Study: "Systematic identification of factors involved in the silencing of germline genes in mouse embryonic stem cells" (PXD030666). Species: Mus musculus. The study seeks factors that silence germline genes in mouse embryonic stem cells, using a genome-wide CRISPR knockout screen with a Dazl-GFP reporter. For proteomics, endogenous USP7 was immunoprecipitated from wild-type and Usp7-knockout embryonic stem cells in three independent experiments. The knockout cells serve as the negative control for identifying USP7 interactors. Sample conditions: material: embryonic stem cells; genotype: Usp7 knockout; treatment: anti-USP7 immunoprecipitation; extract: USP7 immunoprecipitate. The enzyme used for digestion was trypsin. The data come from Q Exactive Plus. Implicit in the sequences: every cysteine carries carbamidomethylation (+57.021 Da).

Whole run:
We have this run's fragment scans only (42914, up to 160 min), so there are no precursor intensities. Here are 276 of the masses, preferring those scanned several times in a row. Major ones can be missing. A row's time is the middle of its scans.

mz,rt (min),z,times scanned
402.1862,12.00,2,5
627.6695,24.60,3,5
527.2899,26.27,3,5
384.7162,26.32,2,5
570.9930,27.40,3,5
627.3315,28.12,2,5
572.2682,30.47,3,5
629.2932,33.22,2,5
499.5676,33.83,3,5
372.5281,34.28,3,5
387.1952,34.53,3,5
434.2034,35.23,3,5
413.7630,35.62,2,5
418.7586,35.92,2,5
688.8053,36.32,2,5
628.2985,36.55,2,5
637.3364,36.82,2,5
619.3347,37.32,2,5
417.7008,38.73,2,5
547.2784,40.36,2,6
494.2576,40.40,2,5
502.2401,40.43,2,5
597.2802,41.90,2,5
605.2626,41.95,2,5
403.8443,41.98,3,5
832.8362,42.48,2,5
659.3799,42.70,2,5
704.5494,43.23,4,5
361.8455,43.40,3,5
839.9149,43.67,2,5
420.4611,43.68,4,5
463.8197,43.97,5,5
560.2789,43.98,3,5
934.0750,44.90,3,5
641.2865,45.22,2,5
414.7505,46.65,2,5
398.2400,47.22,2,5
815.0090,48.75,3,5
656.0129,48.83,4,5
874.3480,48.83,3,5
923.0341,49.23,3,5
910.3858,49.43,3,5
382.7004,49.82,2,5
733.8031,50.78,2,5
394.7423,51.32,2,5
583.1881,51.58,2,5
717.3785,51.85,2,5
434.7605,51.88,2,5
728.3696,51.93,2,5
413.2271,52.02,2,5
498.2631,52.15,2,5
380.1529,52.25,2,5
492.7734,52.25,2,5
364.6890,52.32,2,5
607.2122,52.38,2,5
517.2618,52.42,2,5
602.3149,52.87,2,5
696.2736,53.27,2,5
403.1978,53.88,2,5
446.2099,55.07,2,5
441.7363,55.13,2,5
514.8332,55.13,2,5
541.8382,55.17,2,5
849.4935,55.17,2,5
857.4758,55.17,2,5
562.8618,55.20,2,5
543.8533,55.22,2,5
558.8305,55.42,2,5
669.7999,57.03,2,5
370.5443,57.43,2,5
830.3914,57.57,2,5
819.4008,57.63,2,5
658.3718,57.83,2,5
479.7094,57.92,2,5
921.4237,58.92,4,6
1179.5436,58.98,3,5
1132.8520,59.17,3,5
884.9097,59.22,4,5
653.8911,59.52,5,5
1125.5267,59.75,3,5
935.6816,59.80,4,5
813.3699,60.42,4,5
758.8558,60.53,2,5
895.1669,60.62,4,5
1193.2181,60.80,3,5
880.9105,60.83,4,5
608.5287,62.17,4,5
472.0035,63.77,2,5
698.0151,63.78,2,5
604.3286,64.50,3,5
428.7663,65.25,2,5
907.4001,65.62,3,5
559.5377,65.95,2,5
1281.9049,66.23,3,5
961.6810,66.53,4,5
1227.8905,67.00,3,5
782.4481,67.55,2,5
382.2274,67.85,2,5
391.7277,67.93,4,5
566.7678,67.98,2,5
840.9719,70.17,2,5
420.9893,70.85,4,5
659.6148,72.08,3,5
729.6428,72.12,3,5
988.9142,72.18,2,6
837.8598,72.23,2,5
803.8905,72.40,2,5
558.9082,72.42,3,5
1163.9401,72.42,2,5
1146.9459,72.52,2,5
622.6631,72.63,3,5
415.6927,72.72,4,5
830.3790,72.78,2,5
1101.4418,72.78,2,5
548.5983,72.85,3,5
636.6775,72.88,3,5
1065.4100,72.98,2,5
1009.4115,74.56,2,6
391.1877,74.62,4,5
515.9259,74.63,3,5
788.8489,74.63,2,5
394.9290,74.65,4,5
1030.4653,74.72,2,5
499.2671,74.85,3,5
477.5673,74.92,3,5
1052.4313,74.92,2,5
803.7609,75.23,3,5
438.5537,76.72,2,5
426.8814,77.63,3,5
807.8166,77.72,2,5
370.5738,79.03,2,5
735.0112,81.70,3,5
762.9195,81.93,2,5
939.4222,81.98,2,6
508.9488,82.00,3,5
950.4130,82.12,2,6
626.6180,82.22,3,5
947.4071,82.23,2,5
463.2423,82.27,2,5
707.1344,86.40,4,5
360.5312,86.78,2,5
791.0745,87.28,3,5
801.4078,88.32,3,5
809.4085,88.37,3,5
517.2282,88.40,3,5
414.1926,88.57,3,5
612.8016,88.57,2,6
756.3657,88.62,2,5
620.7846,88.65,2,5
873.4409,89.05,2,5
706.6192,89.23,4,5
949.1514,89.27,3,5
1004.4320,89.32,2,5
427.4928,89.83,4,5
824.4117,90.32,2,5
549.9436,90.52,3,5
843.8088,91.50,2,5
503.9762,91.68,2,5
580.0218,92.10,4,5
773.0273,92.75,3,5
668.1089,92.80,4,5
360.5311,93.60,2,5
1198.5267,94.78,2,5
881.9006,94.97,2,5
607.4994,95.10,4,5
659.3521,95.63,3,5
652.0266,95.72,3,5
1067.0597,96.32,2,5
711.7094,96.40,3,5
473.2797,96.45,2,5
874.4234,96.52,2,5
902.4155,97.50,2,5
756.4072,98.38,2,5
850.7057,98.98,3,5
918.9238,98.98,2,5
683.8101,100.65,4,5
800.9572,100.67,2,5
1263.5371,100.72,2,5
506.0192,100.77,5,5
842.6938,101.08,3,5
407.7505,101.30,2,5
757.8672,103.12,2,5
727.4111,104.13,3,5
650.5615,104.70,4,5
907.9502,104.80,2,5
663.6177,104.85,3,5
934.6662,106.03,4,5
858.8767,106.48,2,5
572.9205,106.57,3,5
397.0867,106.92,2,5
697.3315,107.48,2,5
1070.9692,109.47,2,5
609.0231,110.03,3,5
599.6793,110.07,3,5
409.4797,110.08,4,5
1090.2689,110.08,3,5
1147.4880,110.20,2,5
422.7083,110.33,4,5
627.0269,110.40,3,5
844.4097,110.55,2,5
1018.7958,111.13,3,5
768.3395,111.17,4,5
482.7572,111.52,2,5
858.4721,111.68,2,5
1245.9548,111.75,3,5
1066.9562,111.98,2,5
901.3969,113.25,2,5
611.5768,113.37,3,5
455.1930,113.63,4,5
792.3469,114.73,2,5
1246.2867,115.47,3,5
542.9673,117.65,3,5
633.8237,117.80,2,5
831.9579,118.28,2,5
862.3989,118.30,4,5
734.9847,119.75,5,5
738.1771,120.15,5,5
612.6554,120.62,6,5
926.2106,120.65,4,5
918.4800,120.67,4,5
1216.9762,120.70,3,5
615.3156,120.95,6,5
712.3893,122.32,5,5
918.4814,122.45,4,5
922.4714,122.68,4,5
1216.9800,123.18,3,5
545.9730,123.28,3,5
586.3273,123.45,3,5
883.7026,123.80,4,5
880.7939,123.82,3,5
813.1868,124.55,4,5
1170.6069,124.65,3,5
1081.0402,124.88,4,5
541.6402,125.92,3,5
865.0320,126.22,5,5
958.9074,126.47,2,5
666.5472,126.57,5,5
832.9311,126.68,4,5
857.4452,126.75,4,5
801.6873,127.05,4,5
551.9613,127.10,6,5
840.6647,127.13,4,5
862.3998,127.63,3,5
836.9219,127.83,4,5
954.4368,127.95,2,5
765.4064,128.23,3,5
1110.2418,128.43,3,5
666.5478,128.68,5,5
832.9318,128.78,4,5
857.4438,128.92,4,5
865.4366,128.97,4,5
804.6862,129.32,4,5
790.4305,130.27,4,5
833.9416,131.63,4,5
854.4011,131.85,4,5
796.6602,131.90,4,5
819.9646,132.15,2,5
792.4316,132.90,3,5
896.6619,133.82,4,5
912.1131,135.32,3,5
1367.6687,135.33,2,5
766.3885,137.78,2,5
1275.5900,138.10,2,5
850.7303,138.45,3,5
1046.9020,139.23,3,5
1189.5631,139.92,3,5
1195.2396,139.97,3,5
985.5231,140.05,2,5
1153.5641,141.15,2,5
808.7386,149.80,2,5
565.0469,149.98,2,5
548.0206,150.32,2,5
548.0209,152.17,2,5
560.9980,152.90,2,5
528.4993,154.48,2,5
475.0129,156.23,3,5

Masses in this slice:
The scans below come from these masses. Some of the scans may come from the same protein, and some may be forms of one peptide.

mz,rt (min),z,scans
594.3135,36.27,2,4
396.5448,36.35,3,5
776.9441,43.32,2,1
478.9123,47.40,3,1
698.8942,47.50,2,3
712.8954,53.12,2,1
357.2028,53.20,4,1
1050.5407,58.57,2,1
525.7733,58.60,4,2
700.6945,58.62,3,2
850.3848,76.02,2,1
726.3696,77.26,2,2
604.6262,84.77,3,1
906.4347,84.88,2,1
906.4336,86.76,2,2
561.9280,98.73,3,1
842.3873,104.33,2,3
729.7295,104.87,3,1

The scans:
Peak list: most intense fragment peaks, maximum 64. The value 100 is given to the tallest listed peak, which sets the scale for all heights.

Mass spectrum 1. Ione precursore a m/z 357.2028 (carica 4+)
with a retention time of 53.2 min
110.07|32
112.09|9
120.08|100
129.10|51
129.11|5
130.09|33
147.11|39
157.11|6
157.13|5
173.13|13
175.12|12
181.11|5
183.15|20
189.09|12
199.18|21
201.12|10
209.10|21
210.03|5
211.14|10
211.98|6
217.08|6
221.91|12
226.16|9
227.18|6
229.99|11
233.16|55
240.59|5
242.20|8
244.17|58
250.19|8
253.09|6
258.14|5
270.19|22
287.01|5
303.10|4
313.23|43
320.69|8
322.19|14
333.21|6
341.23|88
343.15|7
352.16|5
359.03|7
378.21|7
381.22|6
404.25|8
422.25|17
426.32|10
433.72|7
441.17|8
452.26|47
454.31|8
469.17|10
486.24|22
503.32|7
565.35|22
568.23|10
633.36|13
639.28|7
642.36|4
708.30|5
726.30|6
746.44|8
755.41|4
Fragment matches: 147.11 y1, 333.21 y3, 404.25 y4, 503.32 y5, 320.69 y6^2, 755.41 y7, 378.21 y7^2, 486.24 y9^2, 270.19 b2, 341.23 b3, 454.31 b4, 129.10 y1-18, 130.09 y1-17, 433.72 y8-18^2, 129.11 a1, 242.20 a2, 313.23 a3, 426.32 a4, 258.14 VAS internal, 352.16 DHV internal, 469.17 SEDH internal, 110.07 imm(H), 112.09 imm(R-17)
Leading candidate: RLAISEDHVASVK selected as M+1
Estimated probability: 0.99
From: Echinoderm microtubule-associated protein-like 4 (Eml4, Q3UMY5)

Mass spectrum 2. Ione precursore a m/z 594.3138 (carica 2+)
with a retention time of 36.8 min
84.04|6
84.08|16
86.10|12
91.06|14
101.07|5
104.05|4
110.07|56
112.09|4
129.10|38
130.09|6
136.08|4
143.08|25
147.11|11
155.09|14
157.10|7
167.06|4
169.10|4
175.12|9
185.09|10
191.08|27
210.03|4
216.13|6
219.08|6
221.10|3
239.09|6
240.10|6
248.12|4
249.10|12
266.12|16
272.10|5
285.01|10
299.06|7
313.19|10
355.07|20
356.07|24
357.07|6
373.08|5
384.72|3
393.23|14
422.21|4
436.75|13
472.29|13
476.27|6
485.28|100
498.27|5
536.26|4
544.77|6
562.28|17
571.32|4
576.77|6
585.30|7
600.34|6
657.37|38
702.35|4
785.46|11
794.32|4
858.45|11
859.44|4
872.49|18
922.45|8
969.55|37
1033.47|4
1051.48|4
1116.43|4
Fragment matches: 175.12 y1, 472.29 y4, 600.34 y5, 657.37 y6, 785.46 y7, 393.23 y7^2, 872.49 y8, 436.75 y8^2, 969.55 y9, 485.28 y9^2, 219.08 b2, 384.72 y7-17^2, 476.27 y9-18^2, 191.08 a2, 585.30 p-18^2, 157.10 PS-28 internal, 185.09 PS internal, 216.13 SK internal, 313.19 PSK internal, 498.27 PSKGQ internal, 84.04 imm(Q-17), 84.08 imm(K-17), 86.10 imm(L/I), 101.07 imm(Q), 104.05 imm(M), 112.09 imm(R-17)
Leading candidate: SMPSKGQPSLR
Estimated probability: 0.99
From: Echinoderm microtubule-associated protein-like 4 (Eml4, Q3UMY5)

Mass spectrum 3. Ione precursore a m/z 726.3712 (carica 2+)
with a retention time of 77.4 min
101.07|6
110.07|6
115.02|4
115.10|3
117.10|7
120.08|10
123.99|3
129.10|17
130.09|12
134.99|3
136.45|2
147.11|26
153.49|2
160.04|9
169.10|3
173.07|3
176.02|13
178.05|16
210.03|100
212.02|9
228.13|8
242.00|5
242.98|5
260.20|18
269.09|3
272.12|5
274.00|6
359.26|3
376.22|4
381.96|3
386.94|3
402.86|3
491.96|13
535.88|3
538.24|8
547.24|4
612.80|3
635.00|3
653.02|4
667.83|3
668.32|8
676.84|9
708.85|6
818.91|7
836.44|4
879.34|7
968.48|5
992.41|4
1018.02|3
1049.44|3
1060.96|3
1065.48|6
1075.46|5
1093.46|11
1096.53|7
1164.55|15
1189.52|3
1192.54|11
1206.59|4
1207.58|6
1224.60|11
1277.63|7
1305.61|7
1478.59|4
Fragment matches: 147.11 y1, 260.20 y2, 359.26 y3, 968.48 y8, 1096.53 y9, 1224.60 y10, 612.80 y10^2, 676.84 y11^2, 228.13 b2, 879.34 b7, 992.41 b8, 1093.46 b9, 1192.54 b10, 1305.61 b11, 129.10 y1-18, 130.09 y1-17, 1206.59 y10-18, 1207.58 y10-17, 667.83 y11-18^2, 668.32 y11-17^2, 1075.46 b9-18, 1277.63 a11, 101.07 imm(Q)
Leading candidate: VQQQEDEITVLK with a sodium ion in place of a proton (+21.982 Da) (unlocalised)
Estimated probability: 0.90
From: Echinoderm microtubule-associated protein-like 4 (Eml4, Q3UMY5)

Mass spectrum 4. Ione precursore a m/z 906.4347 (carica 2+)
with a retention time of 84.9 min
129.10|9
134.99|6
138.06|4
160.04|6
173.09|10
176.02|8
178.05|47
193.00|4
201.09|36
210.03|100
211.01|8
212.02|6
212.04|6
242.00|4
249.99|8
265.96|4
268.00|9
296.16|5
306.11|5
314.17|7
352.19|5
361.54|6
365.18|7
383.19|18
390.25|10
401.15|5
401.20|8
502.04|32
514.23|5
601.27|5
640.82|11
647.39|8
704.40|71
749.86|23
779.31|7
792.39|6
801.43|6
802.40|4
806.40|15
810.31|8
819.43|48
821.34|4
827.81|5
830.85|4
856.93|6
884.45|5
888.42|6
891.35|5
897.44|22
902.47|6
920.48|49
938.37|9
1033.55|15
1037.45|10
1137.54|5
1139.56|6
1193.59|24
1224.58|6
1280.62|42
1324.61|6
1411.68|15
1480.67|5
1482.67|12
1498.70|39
Fragment matches: 390.25 y3, 647.39 y6, 704.40 y7, 819.43 y8, 920.48 y9, 1033.55 y10, 1193.59 y11, 1280.62 y12, 640.82 y12^2, 1411.68 y13, 1498.70 y14, 749.86 y14^2, 806.40 y15^2, 201.09 b2, 314.17 b3, 401.20 b4, 779.31 b7, 129.10 y1-18, 801.43 y8-18, 802.40 y8-17, 902.47 y9-18, 1480.67 y14-18, 296.16 b3-18, 383.19 b4-18, 514.23 b5-18, 601.27 b6-18, 173.09 a2, 897.44 p-18^2, 306.11 SMS internal
Leading candidate: EAISMSCITN[Deamidated]GSGISRK
Estimated probability: 0.99
From: Echinoderm microtubule-associated protein-like 4 (Eml4, Q3UMY5)

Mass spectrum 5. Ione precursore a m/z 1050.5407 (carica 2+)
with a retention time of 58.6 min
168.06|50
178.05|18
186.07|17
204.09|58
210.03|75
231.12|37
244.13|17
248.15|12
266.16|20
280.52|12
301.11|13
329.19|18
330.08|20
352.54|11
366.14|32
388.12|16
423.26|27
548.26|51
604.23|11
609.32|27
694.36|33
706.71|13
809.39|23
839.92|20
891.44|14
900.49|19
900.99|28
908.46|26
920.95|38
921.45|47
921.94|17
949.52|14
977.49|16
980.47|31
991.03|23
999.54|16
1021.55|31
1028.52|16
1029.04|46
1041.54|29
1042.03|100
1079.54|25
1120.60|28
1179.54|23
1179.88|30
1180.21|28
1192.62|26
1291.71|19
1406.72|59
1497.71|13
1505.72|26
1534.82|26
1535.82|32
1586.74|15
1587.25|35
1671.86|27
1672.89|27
Fragment matches: 423.26 y3, 609.32 y5, 980.47 y8, 1079.54 y9, 1192.62 y10, 1291.71 y11, 1406.72 y12, 1534.82 y13, 1671.86 y14, 900.49 y15^2, 301.11 b3, 694.36 b6, 809.39 b7, 908.46 b8, 1021.55 b9, 1120.60 b10, 920.95 b16^2, 977.49 b17^2, 548.26 b5-18, 891.44 b8-17, 1041.54 p-18^2, 1042.03 p-17^2, 244.13 DK internal, 266.16 KH internal, 900.99 y15^2 M+1, 921.45 b16^2 M+1, 1535.82 y13 M+1
Leading candidate: NADKHKDVIVNQEGEYIK
Estimated probability: 0.99
From: a variant or close relative of Echinoderm microtubule-associated protein-like 4 (Eml4, Q3UMY5)

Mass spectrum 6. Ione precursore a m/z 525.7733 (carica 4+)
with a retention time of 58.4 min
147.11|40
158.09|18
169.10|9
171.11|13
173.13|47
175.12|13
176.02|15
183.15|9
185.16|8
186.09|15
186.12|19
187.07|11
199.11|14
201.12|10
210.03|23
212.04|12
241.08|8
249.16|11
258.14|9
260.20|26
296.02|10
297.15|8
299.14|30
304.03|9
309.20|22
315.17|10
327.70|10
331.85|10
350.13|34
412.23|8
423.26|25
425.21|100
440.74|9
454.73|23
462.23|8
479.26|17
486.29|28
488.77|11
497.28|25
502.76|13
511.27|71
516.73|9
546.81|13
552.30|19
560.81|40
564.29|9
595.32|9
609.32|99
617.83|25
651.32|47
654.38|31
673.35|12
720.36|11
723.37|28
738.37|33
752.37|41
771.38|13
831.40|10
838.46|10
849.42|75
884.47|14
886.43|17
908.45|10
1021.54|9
Same neutral mass as scan 5, in a different charge state and at about the same time. Recurring here: that scan's b8, b9, y3 and y5.
Fragment matches: 147.11 y1, 260.20 y2, 423.26 y3, 552.30 y4, 609.32 y5, 738.37 y6, 186.09 b2, 908.45 b8, 454.73 b8^2, 1021.54 b9, 511.27 b9^2, 560.81 b10^2, 617.83 b11^2, 412.23 b11^3, 720.36 y6-18, 502.76 b9-17^2, 673.35 b12-17^2, 158.09 a2, 315.17 ADK internal, 350.13 GEY internal
Leading candidate: NADKHKDVIVNQEGEYIK
Estimated probability: 0.99
From: a variant or close relative of Echinoderm microtubule-associated protein-like 4 (Eml4, Q3UMY5)

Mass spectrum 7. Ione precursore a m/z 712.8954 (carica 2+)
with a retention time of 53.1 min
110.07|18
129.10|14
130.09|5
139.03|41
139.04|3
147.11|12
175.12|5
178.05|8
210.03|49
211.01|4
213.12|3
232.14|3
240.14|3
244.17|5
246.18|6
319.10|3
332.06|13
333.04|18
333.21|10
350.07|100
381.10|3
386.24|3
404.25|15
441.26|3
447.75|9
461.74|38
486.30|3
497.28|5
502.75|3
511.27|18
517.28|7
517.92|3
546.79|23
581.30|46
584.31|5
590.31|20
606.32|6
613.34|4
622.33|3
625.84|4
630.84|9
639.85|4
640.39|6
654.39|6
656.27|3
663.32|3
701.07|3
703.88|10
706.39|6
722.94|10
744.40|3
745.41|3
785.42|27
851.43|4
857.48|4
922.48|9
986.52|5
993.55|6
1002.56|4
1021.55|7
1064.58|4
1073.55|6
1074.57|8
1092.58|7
Fragment matches: 147.11 y1, 246.18 y2, 333.21 y3, 404.25 y4, 640.39 y6, 785.42 b7, 922.48 b8, 461.74 b8^2, 1021.55 b9, 511.27 b9^2, 1092.58 b10, 546.79 b10^2, 590.31 b11^2, 639.85 b12^2, 129.10 y1-18, 130.09 y1-17, 386.24 y4-18, 486.30 y5-17, 625.84 y12-18^2, 502.75 b9-17^2, 1074.57 b10-18, 581.30 b11-18^2, 630.84 b12-18^2, 993.55 a9, 703.88 p-18^2, 110.07 imm(H)
Leading candidate: RLAISEDHVASVK
Estimated probability: 0.99
From: Echinoderm microtubule-associated protein-like 4 (Eml4, Q3UMY5)

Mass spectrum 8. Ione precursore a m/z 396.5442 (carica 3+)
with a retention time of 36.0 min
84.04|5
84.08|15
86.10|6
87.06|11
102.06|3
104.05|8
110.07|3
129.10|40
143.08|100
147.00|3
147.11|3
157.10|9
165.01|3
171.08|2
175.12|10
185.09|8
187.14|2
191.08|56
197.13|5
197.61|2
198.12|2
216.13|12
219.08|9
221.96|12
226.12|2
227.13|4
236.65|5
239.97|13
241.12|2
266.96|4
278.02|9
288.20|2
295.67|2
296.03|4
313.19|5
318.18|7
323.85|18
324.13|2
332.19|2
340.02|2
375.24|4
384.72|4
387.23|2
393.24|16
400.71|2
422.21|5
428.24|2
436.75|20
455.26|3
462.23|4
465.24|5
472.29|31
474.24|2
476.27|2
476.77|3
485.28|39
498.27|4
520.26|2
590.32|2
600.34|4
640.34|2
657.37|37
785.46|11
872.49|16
The same neutral mass as scan 2, at another charge. The peaks in common include scan 2's y4, y5, y6, y7, y7^2, y8, y8^2 and y9^2.
Fragment matches: 175.12 y1, 288.20 y2, 375.24 y3, 472.29 y4, 236.65 y4^2, 600.34 y5, 657.37 y6, 785.46 y7, 393.24 y7^2, 872.49 y8, 436.75 y8^2, 485.28 y9^2, 323.85 y9^3, 219.08 b2, 455.26 y4-17, 640.34 y6-17, 384.72 y7-17^2, 428.24 y8-17^2, 476.27 y9-18^2, 476.77 y9-17^2, 191.08 a2, 157.10 PS-28 internal, 185.09 PS internal, 198.12 QP-28 internal, 216.13 SK internal, 226.12 QP internal, 313.19 PSK internal, 498.27 PSKGQ internal, 84.04 imm(Q-17), 84.08 imm(K-17), 86.10 imm(L/I), 104.05 imm(M)
Leading candidate: SMPSKGQPSLR
Estimated probability: 0.99
From: Echinoderm microtubule-associated protein-like 4 (Eml4, Q3UMY5)

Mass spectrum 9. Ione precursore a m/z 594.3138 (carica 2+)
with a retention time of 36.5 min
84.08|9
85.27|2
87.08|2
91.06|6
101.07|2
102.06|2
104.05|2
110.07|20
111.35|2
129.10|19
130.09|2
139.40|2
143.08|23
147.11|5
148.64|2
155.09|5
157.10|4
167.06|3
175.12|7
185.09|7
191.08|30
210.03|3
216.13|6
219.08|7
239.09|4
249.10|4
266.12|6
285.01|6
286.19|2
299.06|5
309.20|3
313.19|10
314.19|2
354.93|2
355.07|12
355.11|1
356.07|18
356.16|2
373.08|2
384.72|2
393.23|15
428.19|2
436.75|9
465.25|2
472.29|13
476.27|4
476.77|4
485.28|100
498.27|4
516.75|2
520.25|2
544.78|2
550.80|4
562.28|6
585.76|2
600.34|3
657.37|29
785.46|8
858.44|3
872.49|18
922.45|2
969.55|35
Same precursor as scan 2 and at about the same time. The peaks in common include that scan's y5, y6, y7, y7^2, y8, y8^2, y9 and y9^2.
Fragment matches: 175.12 y1, 472.29 y4, 600.34 y5, 657.37 y6, 785.46 y7, 393.23 y7^2, 872.49 y8, 436.75 y8^2, 969.55 y9, 485.28 y9^2, 550.80 y10^2, 219.08 b2, 384.72 y7-17^2, 476.27 y9-18^2, 476.77 y9-17^2, 191.08 a2, 157.10 PS-28 internal, 185.09 PS internal, 216.13 SK internal, 313.19 PSK internal, 498.27 PSKGQ internal, 84.08 imm(K-17), 101.07 imm(Q), 104.05 imm(M)
Leading candidate: SMPSKGQPSLR
Estimated probability: 0.99
From: Echinoderm microtubule-associated protein-like 4 (Eml4, Q3UMY5)

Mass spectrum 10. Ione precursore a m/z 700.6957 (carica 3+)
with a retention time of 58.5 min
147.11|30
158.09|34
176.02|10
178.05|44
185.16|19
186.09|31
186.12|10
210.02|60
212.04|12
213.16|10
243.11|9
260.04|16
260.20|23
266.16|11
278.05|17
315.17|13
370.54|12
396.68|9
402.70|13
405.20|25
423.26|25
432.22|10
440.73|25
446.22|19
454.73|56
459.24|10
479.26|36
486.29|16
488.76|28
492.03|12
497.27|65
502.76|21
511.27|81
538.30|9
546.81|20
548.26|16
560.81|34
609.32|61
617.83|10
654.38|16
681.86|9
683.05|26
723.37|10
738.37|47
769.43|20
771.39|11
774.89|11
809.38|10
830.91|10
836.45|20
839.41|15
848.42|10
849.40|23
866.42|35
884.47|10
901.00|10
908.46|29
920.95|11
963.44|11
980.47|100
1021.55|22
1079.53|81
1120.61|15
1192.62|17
The same neutral mass as scan 6, at another charge and at about the same time. Shared peaks include that scan's b9^2, b10^2, b11^2, y1, y2, y3, y5 and y6.
Fragment matches: 147.11 y1, 260.20 y2, 423.26 y3, 609.32 y5, 738.37 y6, 866.42 y7, 980.47 y8, 1079.53 y9, 1192.62 y10, 186.09 b2, 809.38 b7, 405.20 b7^2, 908.46 b8, 454.73 b8^2, 1021.55 b9, 511.27 b9^2, 1120.61 b10, 560.81 b10^2, 617.83 b11^2, 681.86 b12^2, 774.89 b14^2, 839.41 b15^2, 920.95 b16^2, 848.42 y7-18, 849.40 y7-17, 963.44 y8-17, 548.26 b5-18, 396.68 b7-17^2, 446.22 b8-17^2, 502.76 b9-17^2, 830.91 b15-17^2, 158.09 a2, 185.16 VI-28 internal, 213.16 VI internal, 243.11 NQ internal, 266.16 KH internal, 315.17 ADK internal
Leading candidate: NADKHKDVIVNQEGEYIK
Estimated probability: 0.99
From: a variant or close relative of Echinoderm microtubule-associated protein-like 4 (Eml4, Q3UMY5)

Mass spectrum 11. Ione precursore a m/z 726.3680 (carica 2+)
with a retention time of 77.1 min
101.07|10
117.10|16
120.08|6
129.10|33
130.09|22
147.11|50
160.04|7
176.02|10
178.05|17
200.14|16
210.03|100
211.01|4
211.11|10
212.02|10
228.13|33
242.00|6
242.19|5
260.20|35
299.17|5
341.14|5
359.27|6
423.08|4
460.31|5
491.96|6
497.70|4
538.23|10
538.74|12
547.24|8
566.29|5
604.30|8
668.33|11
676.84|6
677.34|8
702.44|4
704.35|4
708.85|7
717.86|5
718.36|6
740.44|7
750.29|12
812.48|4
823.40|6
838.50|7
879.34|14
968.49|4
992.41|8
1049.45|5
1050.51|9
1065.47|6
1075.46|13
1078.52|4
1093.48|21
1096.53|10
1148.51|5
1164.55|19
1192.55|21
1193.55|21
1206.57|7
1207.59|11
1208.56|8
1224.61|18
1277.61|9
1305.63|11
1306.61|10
Same precursor as scan 3 and at about the same time. Recurring here: that scan's b10, b11, y1, y2, y3, y8, y10 and y11^2.
Fragment matches: 147.11 y1, 260.20 y2, 359.27 y3, 460.31 y4, 702.44 y6, 968.49 y8, 1224.61 y10, 676.84 y11^2, 228.13 b2, 750.29 b6, 879.34 b7, 992.41 b8, 1093.48 b9, 1192.55 b10, 1305.63 b11, 129.10 y1-18, 130.09 y1-17, 242.19 y2-18, 1078.52 y9-18, 1207.59 y10-17, 604.30 y10-17^2, 668.33 y11-17^2, 211.11 b2-17, 1075.46 b9-18, 200.14 a2, 1164.55 a10, 717.86 p-17^2, 101.07 imm(Q), 677.34 y11^2 M+1, 718.36 p-17^2 M+1, 1193.55 b10 M+1
Leading candidate: VQQQEDEITVLK and a sodium ion in place of a proton (+21.982 Da), position not fixed by the fragments
Estimated probability: 0.90
From: Echinoderm microtubule-associated protein-like 4 (Eml4, Q3UMY5)

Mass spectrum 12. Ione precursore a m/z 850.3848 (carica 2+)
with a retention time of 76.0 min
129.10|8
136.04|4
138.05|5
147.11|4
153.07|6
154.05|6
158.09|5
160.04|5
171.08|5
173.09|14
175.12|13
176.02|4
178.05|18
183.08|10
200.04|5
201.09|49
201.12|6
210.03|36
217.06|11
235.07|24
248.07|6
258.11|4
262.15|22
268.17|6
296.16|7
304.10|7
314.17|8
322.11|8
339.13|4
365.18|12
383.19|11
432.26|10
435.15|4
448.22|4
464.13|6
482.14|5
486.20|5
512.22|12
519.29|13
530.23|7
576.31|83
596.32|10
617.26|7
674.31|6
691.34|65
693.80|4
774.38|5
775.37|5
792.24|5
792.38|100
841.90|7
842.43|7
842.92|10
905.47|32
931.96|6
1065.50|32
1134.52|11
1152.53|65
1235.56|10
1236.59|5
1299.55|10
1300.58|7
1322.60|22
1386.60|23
Compared with scan 4, this peptide measures about 112.10 Da lighter. The peaks in common include scan 4's b2 and b3. Shifted by that mass, divided by the ion's charge: scan 4's y14 to 1386.60 (y13 here), y14^2 to 693.80 (y13^2 here).
Fragment matches: 175.12 y1, 262.15 y2, 432.26 y4, 519.29 y5, 576.31 y6, 691.34 y7, 792.38 y8, 905.47 y9, 1065.50 y10, 1152.53 y11, 1386.60 y13, 693.80 y13^2, 201.09 b2, 314.17 b3, 158.09 y1-17, 674.31 y7-17, 774.38 y8-18, 1134.52 y11-18, 1235.56 y12-64, 1322.60 y13-64, 183.08 b2-18, 296.16 b3-18, 383.19 b4-18, 530.23 b5-18, 617.26 b6-18, 173.09 a2, 201.12 IS internal, 217.06 SM[Oxidation]-18 internal, 235.07 SM[Oxidation] internal, 248.07 SC internal, 304.10 SM[Oxidation]S-18 internal, 322.11 SM[Oxidation]S internal, 482.14 SM[Oxidation]SC internal
Leading candidate: EAISM[Oxidation]SCITN[Deamidated]GSGISR
Estimated probability: 0.99
From: Echinoderm microtubule-associated protein-like 4 (Eml4, Q3UMY5)

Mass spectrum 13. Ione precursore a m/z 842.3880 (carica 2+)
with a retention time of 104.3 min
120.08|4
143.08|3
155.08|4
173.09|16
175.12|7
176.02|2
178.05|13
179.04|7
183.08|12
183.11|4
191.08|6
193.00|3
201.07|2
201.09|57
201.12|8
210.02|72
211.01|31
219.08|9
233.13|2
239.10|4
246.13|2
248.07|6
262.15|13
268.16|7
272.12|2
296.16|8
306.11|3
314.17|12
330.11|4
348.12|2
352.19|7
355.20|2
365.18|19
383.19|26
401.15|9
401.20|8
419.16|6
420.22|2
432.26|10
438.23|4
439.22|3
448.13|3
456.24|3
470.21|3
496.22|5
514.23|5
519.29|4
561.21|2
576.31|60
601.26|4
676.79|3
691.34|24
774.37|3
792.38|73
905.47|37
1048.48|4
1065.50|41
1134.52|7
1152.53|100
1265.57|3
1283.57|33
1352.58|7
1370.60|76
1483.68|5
Against scan 12, this peptide measures about 15.99 Da lighter. The peaks in common include that scan's y4, y5, y6, y7, y8, y9, y10 and y11. Shifted by that mass: that scan's y13 to 1370.60.
Fragment matches: 175.12 y1, 262.15 y2, 432.26 y4, 519.29 y5, 576.31 y6, 691.34 y7, 792.38 y8, 905.47 y9, 1065.50 y10, 1152.53 y11, 1283.57 y12, 1370.60 y13, 1483.68 y14, 201.09 b2, 314.17 b3, 401.20 b4, 774.37 y8-18, 1134.52 y11-18, 1265.57 y12-18, 1352.58 y13-18, 676.79 y13-18^2, 183.08 b2-18, 296.16 b3-18, 383.19 b4-18, 514.23 b5-18, 601.26 b6-18, 173.09 a2, 183.11 IS-18 internal, 191.08 SM-28 internal, 201.07 SM-18 internal, 201.12 IS internal, 219.08 SM internal, 248.07 SC internal, 306.11 SMS internal
Leading candidate: EAISMSCITN[Deamidated]GSGISR
Estimated probability: 0.99
From: Echinoderm microtubule-associated protein-like 4 (Eml4, Q3UMY5)

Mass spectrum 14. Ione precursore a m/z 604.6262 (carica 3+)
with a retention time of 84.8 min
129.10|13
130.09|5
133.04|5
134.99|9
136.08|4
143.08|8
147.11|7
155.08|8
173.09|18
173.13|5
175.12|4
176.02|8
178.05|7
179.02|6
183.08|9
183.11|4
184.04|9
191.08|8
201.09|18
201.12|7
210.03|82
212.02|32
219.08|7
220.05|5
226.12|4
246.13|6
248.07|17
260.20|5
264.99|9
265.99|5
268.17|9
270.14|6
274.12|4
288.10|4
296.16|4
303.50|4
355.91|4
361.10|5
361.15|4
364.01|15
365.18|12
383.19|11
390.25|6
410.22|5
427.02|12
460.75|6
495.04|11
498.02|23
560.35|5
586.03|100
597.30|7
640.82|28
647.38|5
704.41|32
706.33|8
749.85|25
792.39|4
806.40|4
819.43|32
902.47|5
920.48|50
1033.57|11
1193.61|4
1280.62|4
Same neutral mass as scan 4, at another charge and at about the same time. The peaks in common include that scan's y7, y8, y9, y10, y12, y12^2, y14^2 and y15^2.
Fragment matches: 147.11 y1, 390.25 y3, 560.35 y5, 647.38 y6, 704.41 y7, 819.43 y8, 410.22 y8^2, 920.48 y9, 460.75 y9^2, 1033.57 y10, 597.30 y11^2, 1280.62 y12, 640.82 y12^2, 706.33 y13^2, 749.85 y14^2, 806.40 y15^2, 201.09 b2, 129.10 y1-18, 130.09 y1-17, 902.47 y9-18, 183.08 b2-18, 296.16 b3-18, 383.19 b4-18, 173.09 a2, 361.15 SCI internal, 133.04 imm(C(cam))
Leading candidate: EAISMSCITN[Deamidated]GSGISRK
Estimated probability: 0.99
From: Echinoderm microtubule-associated protein-like 4 (Eml4, Q3UMY5)

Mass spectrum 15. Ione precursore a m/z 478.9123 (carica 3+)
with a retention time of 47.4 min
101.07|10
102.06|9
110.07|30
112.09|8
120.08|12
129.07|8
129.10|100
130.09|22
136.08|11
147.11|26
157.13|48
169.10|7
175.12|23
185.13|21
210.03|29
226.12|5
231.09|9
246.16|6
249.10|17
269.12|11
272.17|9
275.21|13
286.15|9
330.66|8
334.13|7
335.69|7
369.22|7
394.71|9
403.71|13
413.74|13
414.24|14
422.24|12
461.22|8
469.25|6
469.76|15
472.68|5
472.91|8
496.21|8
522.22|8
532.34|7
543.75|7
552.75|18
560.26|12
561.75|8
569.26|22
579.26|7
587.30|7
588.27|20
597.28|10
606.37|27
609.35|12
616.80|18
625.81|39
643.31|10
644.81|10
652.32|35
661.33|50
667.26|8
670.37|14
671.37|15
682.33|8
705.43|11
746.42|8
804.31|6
Fragment matches: 147.11 y1, 275.21 y2, 532.34 y5, 461.22 y8^2, 569.26 y10^2, 625.81 y11^2, 661.33 y12^2, 185.13 b2, 667.26 b6, 804.31 b7, 644.81 b12^2, 129.10 y1-18, 130.09 y1-17, 560.26 y10-18^2, 616.80 y11-18^2, 652.32 y12-18^2, 522.22 b10-18^2, 157.13 a2, 472.91 p-18^3, 102.06 imm(E), 110.07 imm(H)
Leading candidate: LAISEDHVASVKK, carrying a calcium ion in place of two protons (+37.947 Da) at an undetermined site
Estimated probability: 0.90
From: Echinoderm microtubule-associated protein-like 4 (Eml4, Q3UMY5)

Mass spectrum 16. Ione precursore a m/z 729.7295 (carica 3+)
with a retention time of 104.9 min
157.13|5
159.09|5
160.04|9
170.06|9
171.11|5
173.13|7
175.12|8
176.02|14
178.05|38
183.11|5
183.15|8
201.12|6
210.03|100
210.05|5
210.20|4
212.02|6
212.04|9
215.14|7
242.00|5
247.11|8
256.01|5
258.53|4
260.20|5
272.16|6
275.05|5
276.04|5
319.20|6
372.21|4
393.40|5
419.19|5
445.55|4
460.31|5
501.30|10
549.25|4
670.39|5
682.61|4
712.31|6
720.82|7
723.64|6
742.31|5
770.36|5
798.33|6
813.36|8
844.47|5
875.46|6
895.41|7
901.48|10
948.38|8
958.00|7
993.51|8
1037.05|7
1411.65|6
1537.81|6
Fragment matches: 260.20 y2, 460.31 y4, 901.48 y15^2, 958.00 y16^2, 993.51 y17^2, 1037.05 y18^2, 201.12 b2, 272.16 b3, 183.11 b2-18, 173.13 a2
Leading candidate: LSALESRVQQQEDEITVLK selected as M+1
Estimated probability: 0.85
Other candidates: anything else (0.15)
From: Echinoderm microtubule-associated protein-like 4 (Eml4, Q3UMY5)

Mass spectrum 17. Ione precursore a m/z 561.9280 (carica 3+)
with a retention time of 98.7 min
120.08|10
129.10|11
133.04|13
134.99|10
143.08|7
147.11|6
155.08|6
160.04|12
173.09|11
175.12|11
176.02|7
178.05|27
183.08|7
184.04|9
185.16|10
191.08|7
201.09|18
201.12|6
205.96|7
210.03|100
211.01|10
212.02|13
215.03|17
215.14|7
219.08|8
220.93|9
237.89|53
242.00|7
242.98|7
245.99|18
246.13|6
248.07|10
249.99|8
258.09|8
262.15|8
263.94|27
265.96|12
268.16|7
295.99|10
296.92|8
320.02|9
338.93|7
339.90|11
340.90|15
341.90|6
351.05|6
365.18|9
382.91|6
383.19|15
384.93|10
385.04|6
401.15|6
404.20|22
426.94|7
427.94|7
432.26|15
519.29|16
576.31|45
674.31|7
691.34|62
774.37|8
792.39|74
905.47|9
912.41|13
The same neutral mass as scan 13, at another charge, but 6 min earlier. The peaks in common include that scan's y1, y2, y4, y5, y6, y7, y8 and y9.
Fragment matches: 175.12 y1, 262.15 y2, 432.26 y4, 519.29 y5, 576.31 y6, 691.34 y7, 792.39 y8, 905.47 y9, 201.09 b2, 674.31 y7-17, 774.37 y8-18, 183.08 b2-18, 383.19 b4-18, 173.09 a2, 133.04 imm(C(cam))
Leading candidate: EAISMSCITN[Deamidated]GSGISR
Estimated probability: 0.99
From: Echinoderm microtubule-associated protein-like 4 (Eml4, Q3UMY5)

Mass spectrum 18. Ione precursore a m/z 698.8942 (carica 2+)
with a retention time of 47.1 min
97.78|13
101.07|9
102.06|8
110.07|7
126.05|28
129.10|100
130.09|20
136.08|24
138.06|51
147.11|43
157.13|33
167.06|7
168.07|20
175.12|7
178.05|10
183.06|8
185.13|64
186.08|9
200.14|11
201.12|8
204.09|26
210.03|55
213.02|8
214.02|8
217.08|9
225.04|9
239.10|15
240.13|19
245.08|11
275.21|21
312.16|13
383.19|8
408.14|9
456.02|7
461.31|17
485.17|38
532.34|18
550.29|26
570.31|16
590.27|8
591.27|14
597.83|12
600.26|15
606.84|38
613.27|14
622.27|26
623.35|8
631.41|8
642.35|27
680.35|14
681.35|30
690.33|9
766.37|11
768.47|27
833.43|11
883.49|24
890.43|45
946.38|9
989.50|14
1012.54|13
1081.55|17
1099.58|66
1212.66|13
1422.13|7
Relative to scan 15, this peptide measures about 37.94 Da lighter. Shared peaks include that scan's b2, y1, y2 and y5. Shifted by that mass, divided by the ion's charge: that scan's b7 to 766.37, y10^2 to 550.29, y11^2 to 606.84, y12^2 to 642.35.
Fragment matches: 147.11 y1, 275.21 y2, 461.31 y4, 532.34 y5, 631.41 y6, 768.47 y7, 883.49 y8, 1012.54 y9, 1099.58 y10, 550.29 y10^2, 1212.66 y11, 606.84 y11^2, 642.35 y12^2, 185.13 b2, 766.37 b7, 129.10 y1-18, 130.09 y1-17, 1081.55 y10-18, 597.83 y11-18^2, 157.13 a2, 102.06 imm(E), 110.07 imm(H)
Leading candidate: LAISEDHVASVKK
Estimated probability: 0.99
From: Echinoderm microtubule-associated protein-like 4 (Eml4, Q3UMY5)

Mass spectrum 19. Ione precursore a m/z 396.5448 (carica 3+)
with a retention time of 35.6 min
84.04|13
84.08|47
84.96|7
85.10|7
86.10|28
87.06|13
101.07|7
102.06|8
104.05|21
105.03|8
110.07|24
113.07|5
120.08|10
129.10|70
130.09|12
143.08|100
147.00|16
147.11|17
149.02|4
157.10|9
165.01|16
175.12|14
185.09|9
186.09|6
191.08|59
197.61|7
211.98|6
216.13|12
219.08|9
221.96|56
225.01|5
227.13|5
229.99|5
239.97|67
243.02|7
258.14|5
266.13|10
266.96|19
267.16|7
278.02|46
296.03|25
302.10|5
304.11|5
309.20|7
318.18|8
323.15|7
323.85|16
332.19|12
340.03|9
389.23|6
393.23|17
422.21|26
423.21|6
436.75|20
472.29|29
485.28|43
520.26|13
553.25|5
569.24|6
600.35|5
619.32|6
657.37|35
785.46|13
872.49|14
The same neutral mass as scan 2, in a different charge state. The peaks in common include that scan's y4, y5, y6, y7, y7^2, y8, y8^2 and y9^2.
Fragment matches: 175.12 y1, 472.29 y4, 600.35 y5, 657.37 y6, 785.46 y7, 393.23 y7^2, 872.49 y8, 436.75 y8^2, 485.28 y9^2, 323.85 y9^3, 219.08 b2, 191.08 a2, 84.04 imm(Q-17), 84.08 imm(K-17), 86.10 imm(L/I), 101.07 imm(Q), 104.05 imm(M)
Leading candidate: SMPSKGQPSLR
Estimated probability: 0.99
From: Echinoderm microtubule-associated protein-like 4 (Eml4, Q3UMY5)

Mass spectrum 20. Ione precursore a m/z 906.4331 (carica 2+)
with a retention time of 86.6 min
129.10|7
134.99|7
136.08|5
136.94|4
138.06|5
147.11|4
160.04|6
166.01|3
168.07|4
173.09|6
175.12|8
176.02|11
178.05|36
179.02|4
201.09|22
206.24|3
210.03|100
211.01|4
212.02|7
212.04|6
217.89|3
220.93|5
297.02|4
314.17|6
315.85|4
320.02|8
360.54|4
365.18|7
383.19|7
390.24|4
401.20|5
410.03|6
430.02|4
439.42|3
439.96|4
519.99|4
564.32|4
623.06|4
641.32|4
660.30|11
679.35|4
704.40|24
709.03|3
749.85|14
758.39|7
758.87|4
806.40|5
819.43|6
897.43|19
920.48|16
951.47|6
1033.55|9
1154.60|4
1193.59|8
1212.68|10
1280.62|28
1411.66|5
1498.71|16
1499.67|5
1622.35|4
The same precursor as scan 4, but 2 min later. Shared peaks include scan 4's y9, y10, y11, y12, y13, y14, y14^2 and y15^2.
Fragment matches: 147.11 y1, 390.24 y3, 704.40 y7, 819.43 y8, 920.48 y9, 1033.55 y10, 1193.59 y11, 1280.62 y12, 1411.66 y13, 1498.71 y14, 749.85 y14^2, 806.40 y15^2, 201.09 b2, 314.17 b3, 401.20 b4, 129.10 y1-18, 383.19 b4-18, 173.09 a2, 897.43 p-18^2
Leading candidate: EAISMSCITN[Deamidated]GSGISRK
Estimated probability: 0.99
From: Echinoderm microtubule-associated protein-like 4 (Eml4, Q3UMY5)

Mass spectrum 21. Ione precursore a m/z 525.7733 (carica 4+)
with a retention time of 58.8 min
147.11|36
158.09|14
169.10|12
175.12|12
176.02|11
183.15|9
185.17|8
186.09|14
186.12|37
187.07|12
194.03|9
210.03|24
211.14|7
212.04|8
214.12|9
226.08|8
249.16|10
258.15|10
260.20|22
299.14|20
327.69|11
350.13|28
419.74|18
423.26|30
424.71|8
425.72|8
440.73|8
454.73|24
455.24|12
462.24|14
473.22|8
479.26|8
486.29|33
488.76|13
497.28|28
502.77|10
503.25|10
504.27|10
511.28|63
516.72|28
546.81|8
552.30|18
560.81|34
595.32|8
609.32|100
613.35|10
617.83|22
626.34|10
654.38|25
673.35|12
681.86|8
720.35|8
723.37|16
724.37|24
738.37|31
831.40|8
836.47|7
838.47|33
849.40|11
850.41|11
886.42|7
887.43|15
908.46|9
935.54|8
The same precursor as scan 6 and at about the same time. Shared peaks include that scan's b10^2, b11^2, y1, y2, y3, y4, y5 and y6.
Fragment matches: 147.11 y1, 260.20 y2, 423.26 y3, 552.30 y4, 609.32 y5, 738.37 y6, 186.09 b2, 908.46 b8, 454.73 b8^2, 511.28 b9^2, 560.81 b10^2, 617.83 b11^2, 681.86 b12^2, 720.35 y6-18, 849.40 y7-17, 424.71 y7-18^2, 502.77 b9-17^2, 673.35 b12-17^2, 158.09 a2, 186.12 VN-28 internal, 187.07 AD internal, 214.12 VN internal, 350.13 GEY internal, 850.41 y7-17 M+1
Leading candidate: NADKHKDVIVNQEGEYIK
Estimated probability: 0.99
From: a variant or close relative of Echinoderm microtubule-associated protein-like 4 (Eml4, Q3UMY5)

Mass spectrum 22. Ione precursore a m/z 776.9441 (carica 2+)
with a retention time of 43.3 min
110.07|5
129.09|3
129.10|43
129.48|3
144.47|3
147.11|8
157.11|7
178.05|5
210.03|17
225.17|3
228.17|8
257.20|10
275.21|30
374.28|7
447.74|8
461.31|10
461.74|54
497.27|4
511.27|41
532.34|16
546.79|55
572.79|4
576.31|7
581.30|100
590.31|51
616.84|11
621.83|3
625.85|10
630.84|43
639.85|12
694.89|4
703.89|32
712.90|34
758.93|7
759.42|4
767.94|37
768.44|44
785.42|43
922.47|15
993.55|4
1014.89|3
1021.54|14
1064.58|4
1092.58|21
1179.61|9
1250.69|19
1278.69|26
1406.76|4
Compared with scan 7, this peptide measures about 128.10 Da heavier. Recurring here: scan 7's b8^2, b9, b9^2, b10, b10^2, b11^2, b12^2 and y1. Moved by the same mass: scan 7's y2 to 374.28 (y3 here), y3 to 461.31 (y4 here), y4 to 532.34 (y5 here).
Fragment matches: 147.11 y1, 275.21 y2, 374.28 y3, 461.31 y4, 532.34 y5, 785.42 b7, 922.47 b8, 461.74 b8^2, 1021.54 b9, 511.27 b9^2, 1092.58 b10, 546.79 b10^2, 1179.61 b11, 590.31 b11^2, 1278.69 b12, 639.85 b12^2, 1406.76 b13, 703.89 b13^2, 129.10 y1-18, 257.20 y2-18, 581.30 b11-18^2, 630.84 b12-18^2, 694.89 b13-18^2, 993.55 a9, 1064.58 a10, 1250.69 a12, 767.94 p-18^2, 228.17 VK internal, 110.07 imm(H), 768.44 p-18^2 M+1
Leading candidate: RLAISEDHVASVKK
Estimated probability: 0.99
From: Echinoderm microtubule-associated protein-like 4 (Eml4, Q3UMY5)

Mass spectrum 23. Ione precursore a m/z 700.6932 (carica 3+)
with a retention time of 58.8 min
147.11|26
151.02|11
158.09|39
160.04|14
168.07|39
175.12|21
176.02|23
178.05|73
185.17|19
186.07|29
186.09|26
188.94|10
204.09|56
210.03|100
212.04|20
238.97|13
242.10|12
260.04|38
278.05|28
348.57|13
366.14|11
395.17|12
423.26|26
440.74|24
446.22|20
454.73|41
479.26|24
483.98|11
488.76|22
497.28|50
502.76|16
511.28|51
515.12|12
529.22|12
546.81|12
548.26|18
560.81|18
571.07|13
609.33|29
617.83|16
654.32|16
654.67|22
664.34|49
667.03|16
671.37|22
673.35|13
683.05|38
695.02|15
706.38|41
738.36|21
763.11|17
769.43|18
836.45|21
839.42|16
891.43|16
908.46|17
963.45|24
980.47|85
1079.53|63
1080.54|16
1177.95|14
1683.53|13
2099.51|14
The same neutral mass as scan 6, in a different charge state and at about the same time. Recurring here: scan 6's b8^2, b9^2, b10^2, b11^2, y1, y3, y5 and y6.
Fragment matches: 147.11 y1, 423.26 y3, 609.33 y5, 738.36 y6, 980.47 y8, 1079.53 y9, 836.45 y14^2, 186.09 b2, 908.46 b8, 454.73 b8^2, 511.28 b9^2, 560.81 b10^2, 617.83 b11^2, 839.42 b15^2, 963.45 y8-17, 548.26 b5-18, 891.43 b8-17, 446.22 b8-17^2, 502.76 b9-17^2, 673.35 b12-17^2, 158.09 a2, 695.02 p-17^3
Leading candidate: NADKHKDVIVNQEGEYIK
Estimated probability: 0.99
From: a variant or close relative of Echinoderm microtubule-associated protein-like 4 (Eml4, Q3UMY5)

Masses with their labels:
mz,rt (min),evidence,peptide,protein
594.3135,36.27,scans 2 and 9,SMPSKGQPSLR,Eml4
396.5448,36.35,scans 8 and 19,SMPSKGQPSLR,Eml4
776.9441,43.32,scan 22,RLAISEDHVASVKK,Eml4
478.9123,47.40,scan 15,"LAISEDHVASVKK and a calcium ion in place of two protons (+37.947 Da), position not fixed by the fragments",Eml4
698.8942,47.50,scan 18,LAISEDHVASVKK,Eml4
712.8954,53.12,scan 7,RLAISEDHVASVK,Eml4
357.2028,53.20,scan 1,RLAISEDHVASVK selected as M+1,Eml4
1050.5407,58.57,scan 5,NADKHKDVIVNQEGEYIK,a variant or close relative of Eml4
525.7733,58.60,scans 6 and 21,NADKHKDVIVNQEGEYIK,a variant or close relative of Eml4
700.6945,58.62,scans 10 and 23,NADKHKDVIVNQEGEYIK,a variant or close relative of Eml4
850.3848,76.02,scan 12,EAISM[Oxidation]SCITN[Deamidated]GSGISR,Eml4
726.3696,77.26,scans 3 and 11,"VQQQEDEITVLK and a sodium ion in place of a proton (+21.982 Da), position not fixed by the fragments",Eml4
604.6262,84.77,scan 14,EAISMSCITN[Deamidated]GSGISRK,Eml4
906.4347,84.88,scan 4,EAISMSCITN[Deamidated]GSGISRK,Eml4
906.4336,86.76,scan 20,EAISMSCITN[Deamidated]GSGISRK,Eml4
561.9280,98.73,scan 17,EAISMSCITN[Deamidated]GSGISR,Eml4
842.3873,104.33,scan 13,EAISMSCITN[Deamidated]GSGISR,Eml4
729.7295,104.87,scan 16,LSALESRVQQQEDEITVLK selected as M+1,Eml4

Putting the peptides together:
- Scans 1, 2, 3, 4, 5, 6, 7, 8, 9, 10, 11, 12, 13, 14, 15, 16, 17, 18, 19, 20, 21, 22 and 23: 9 peptides of Echinoderm microtubule-associated protein-like 4 (Eml4, Q3UMY5) or of its close relatives.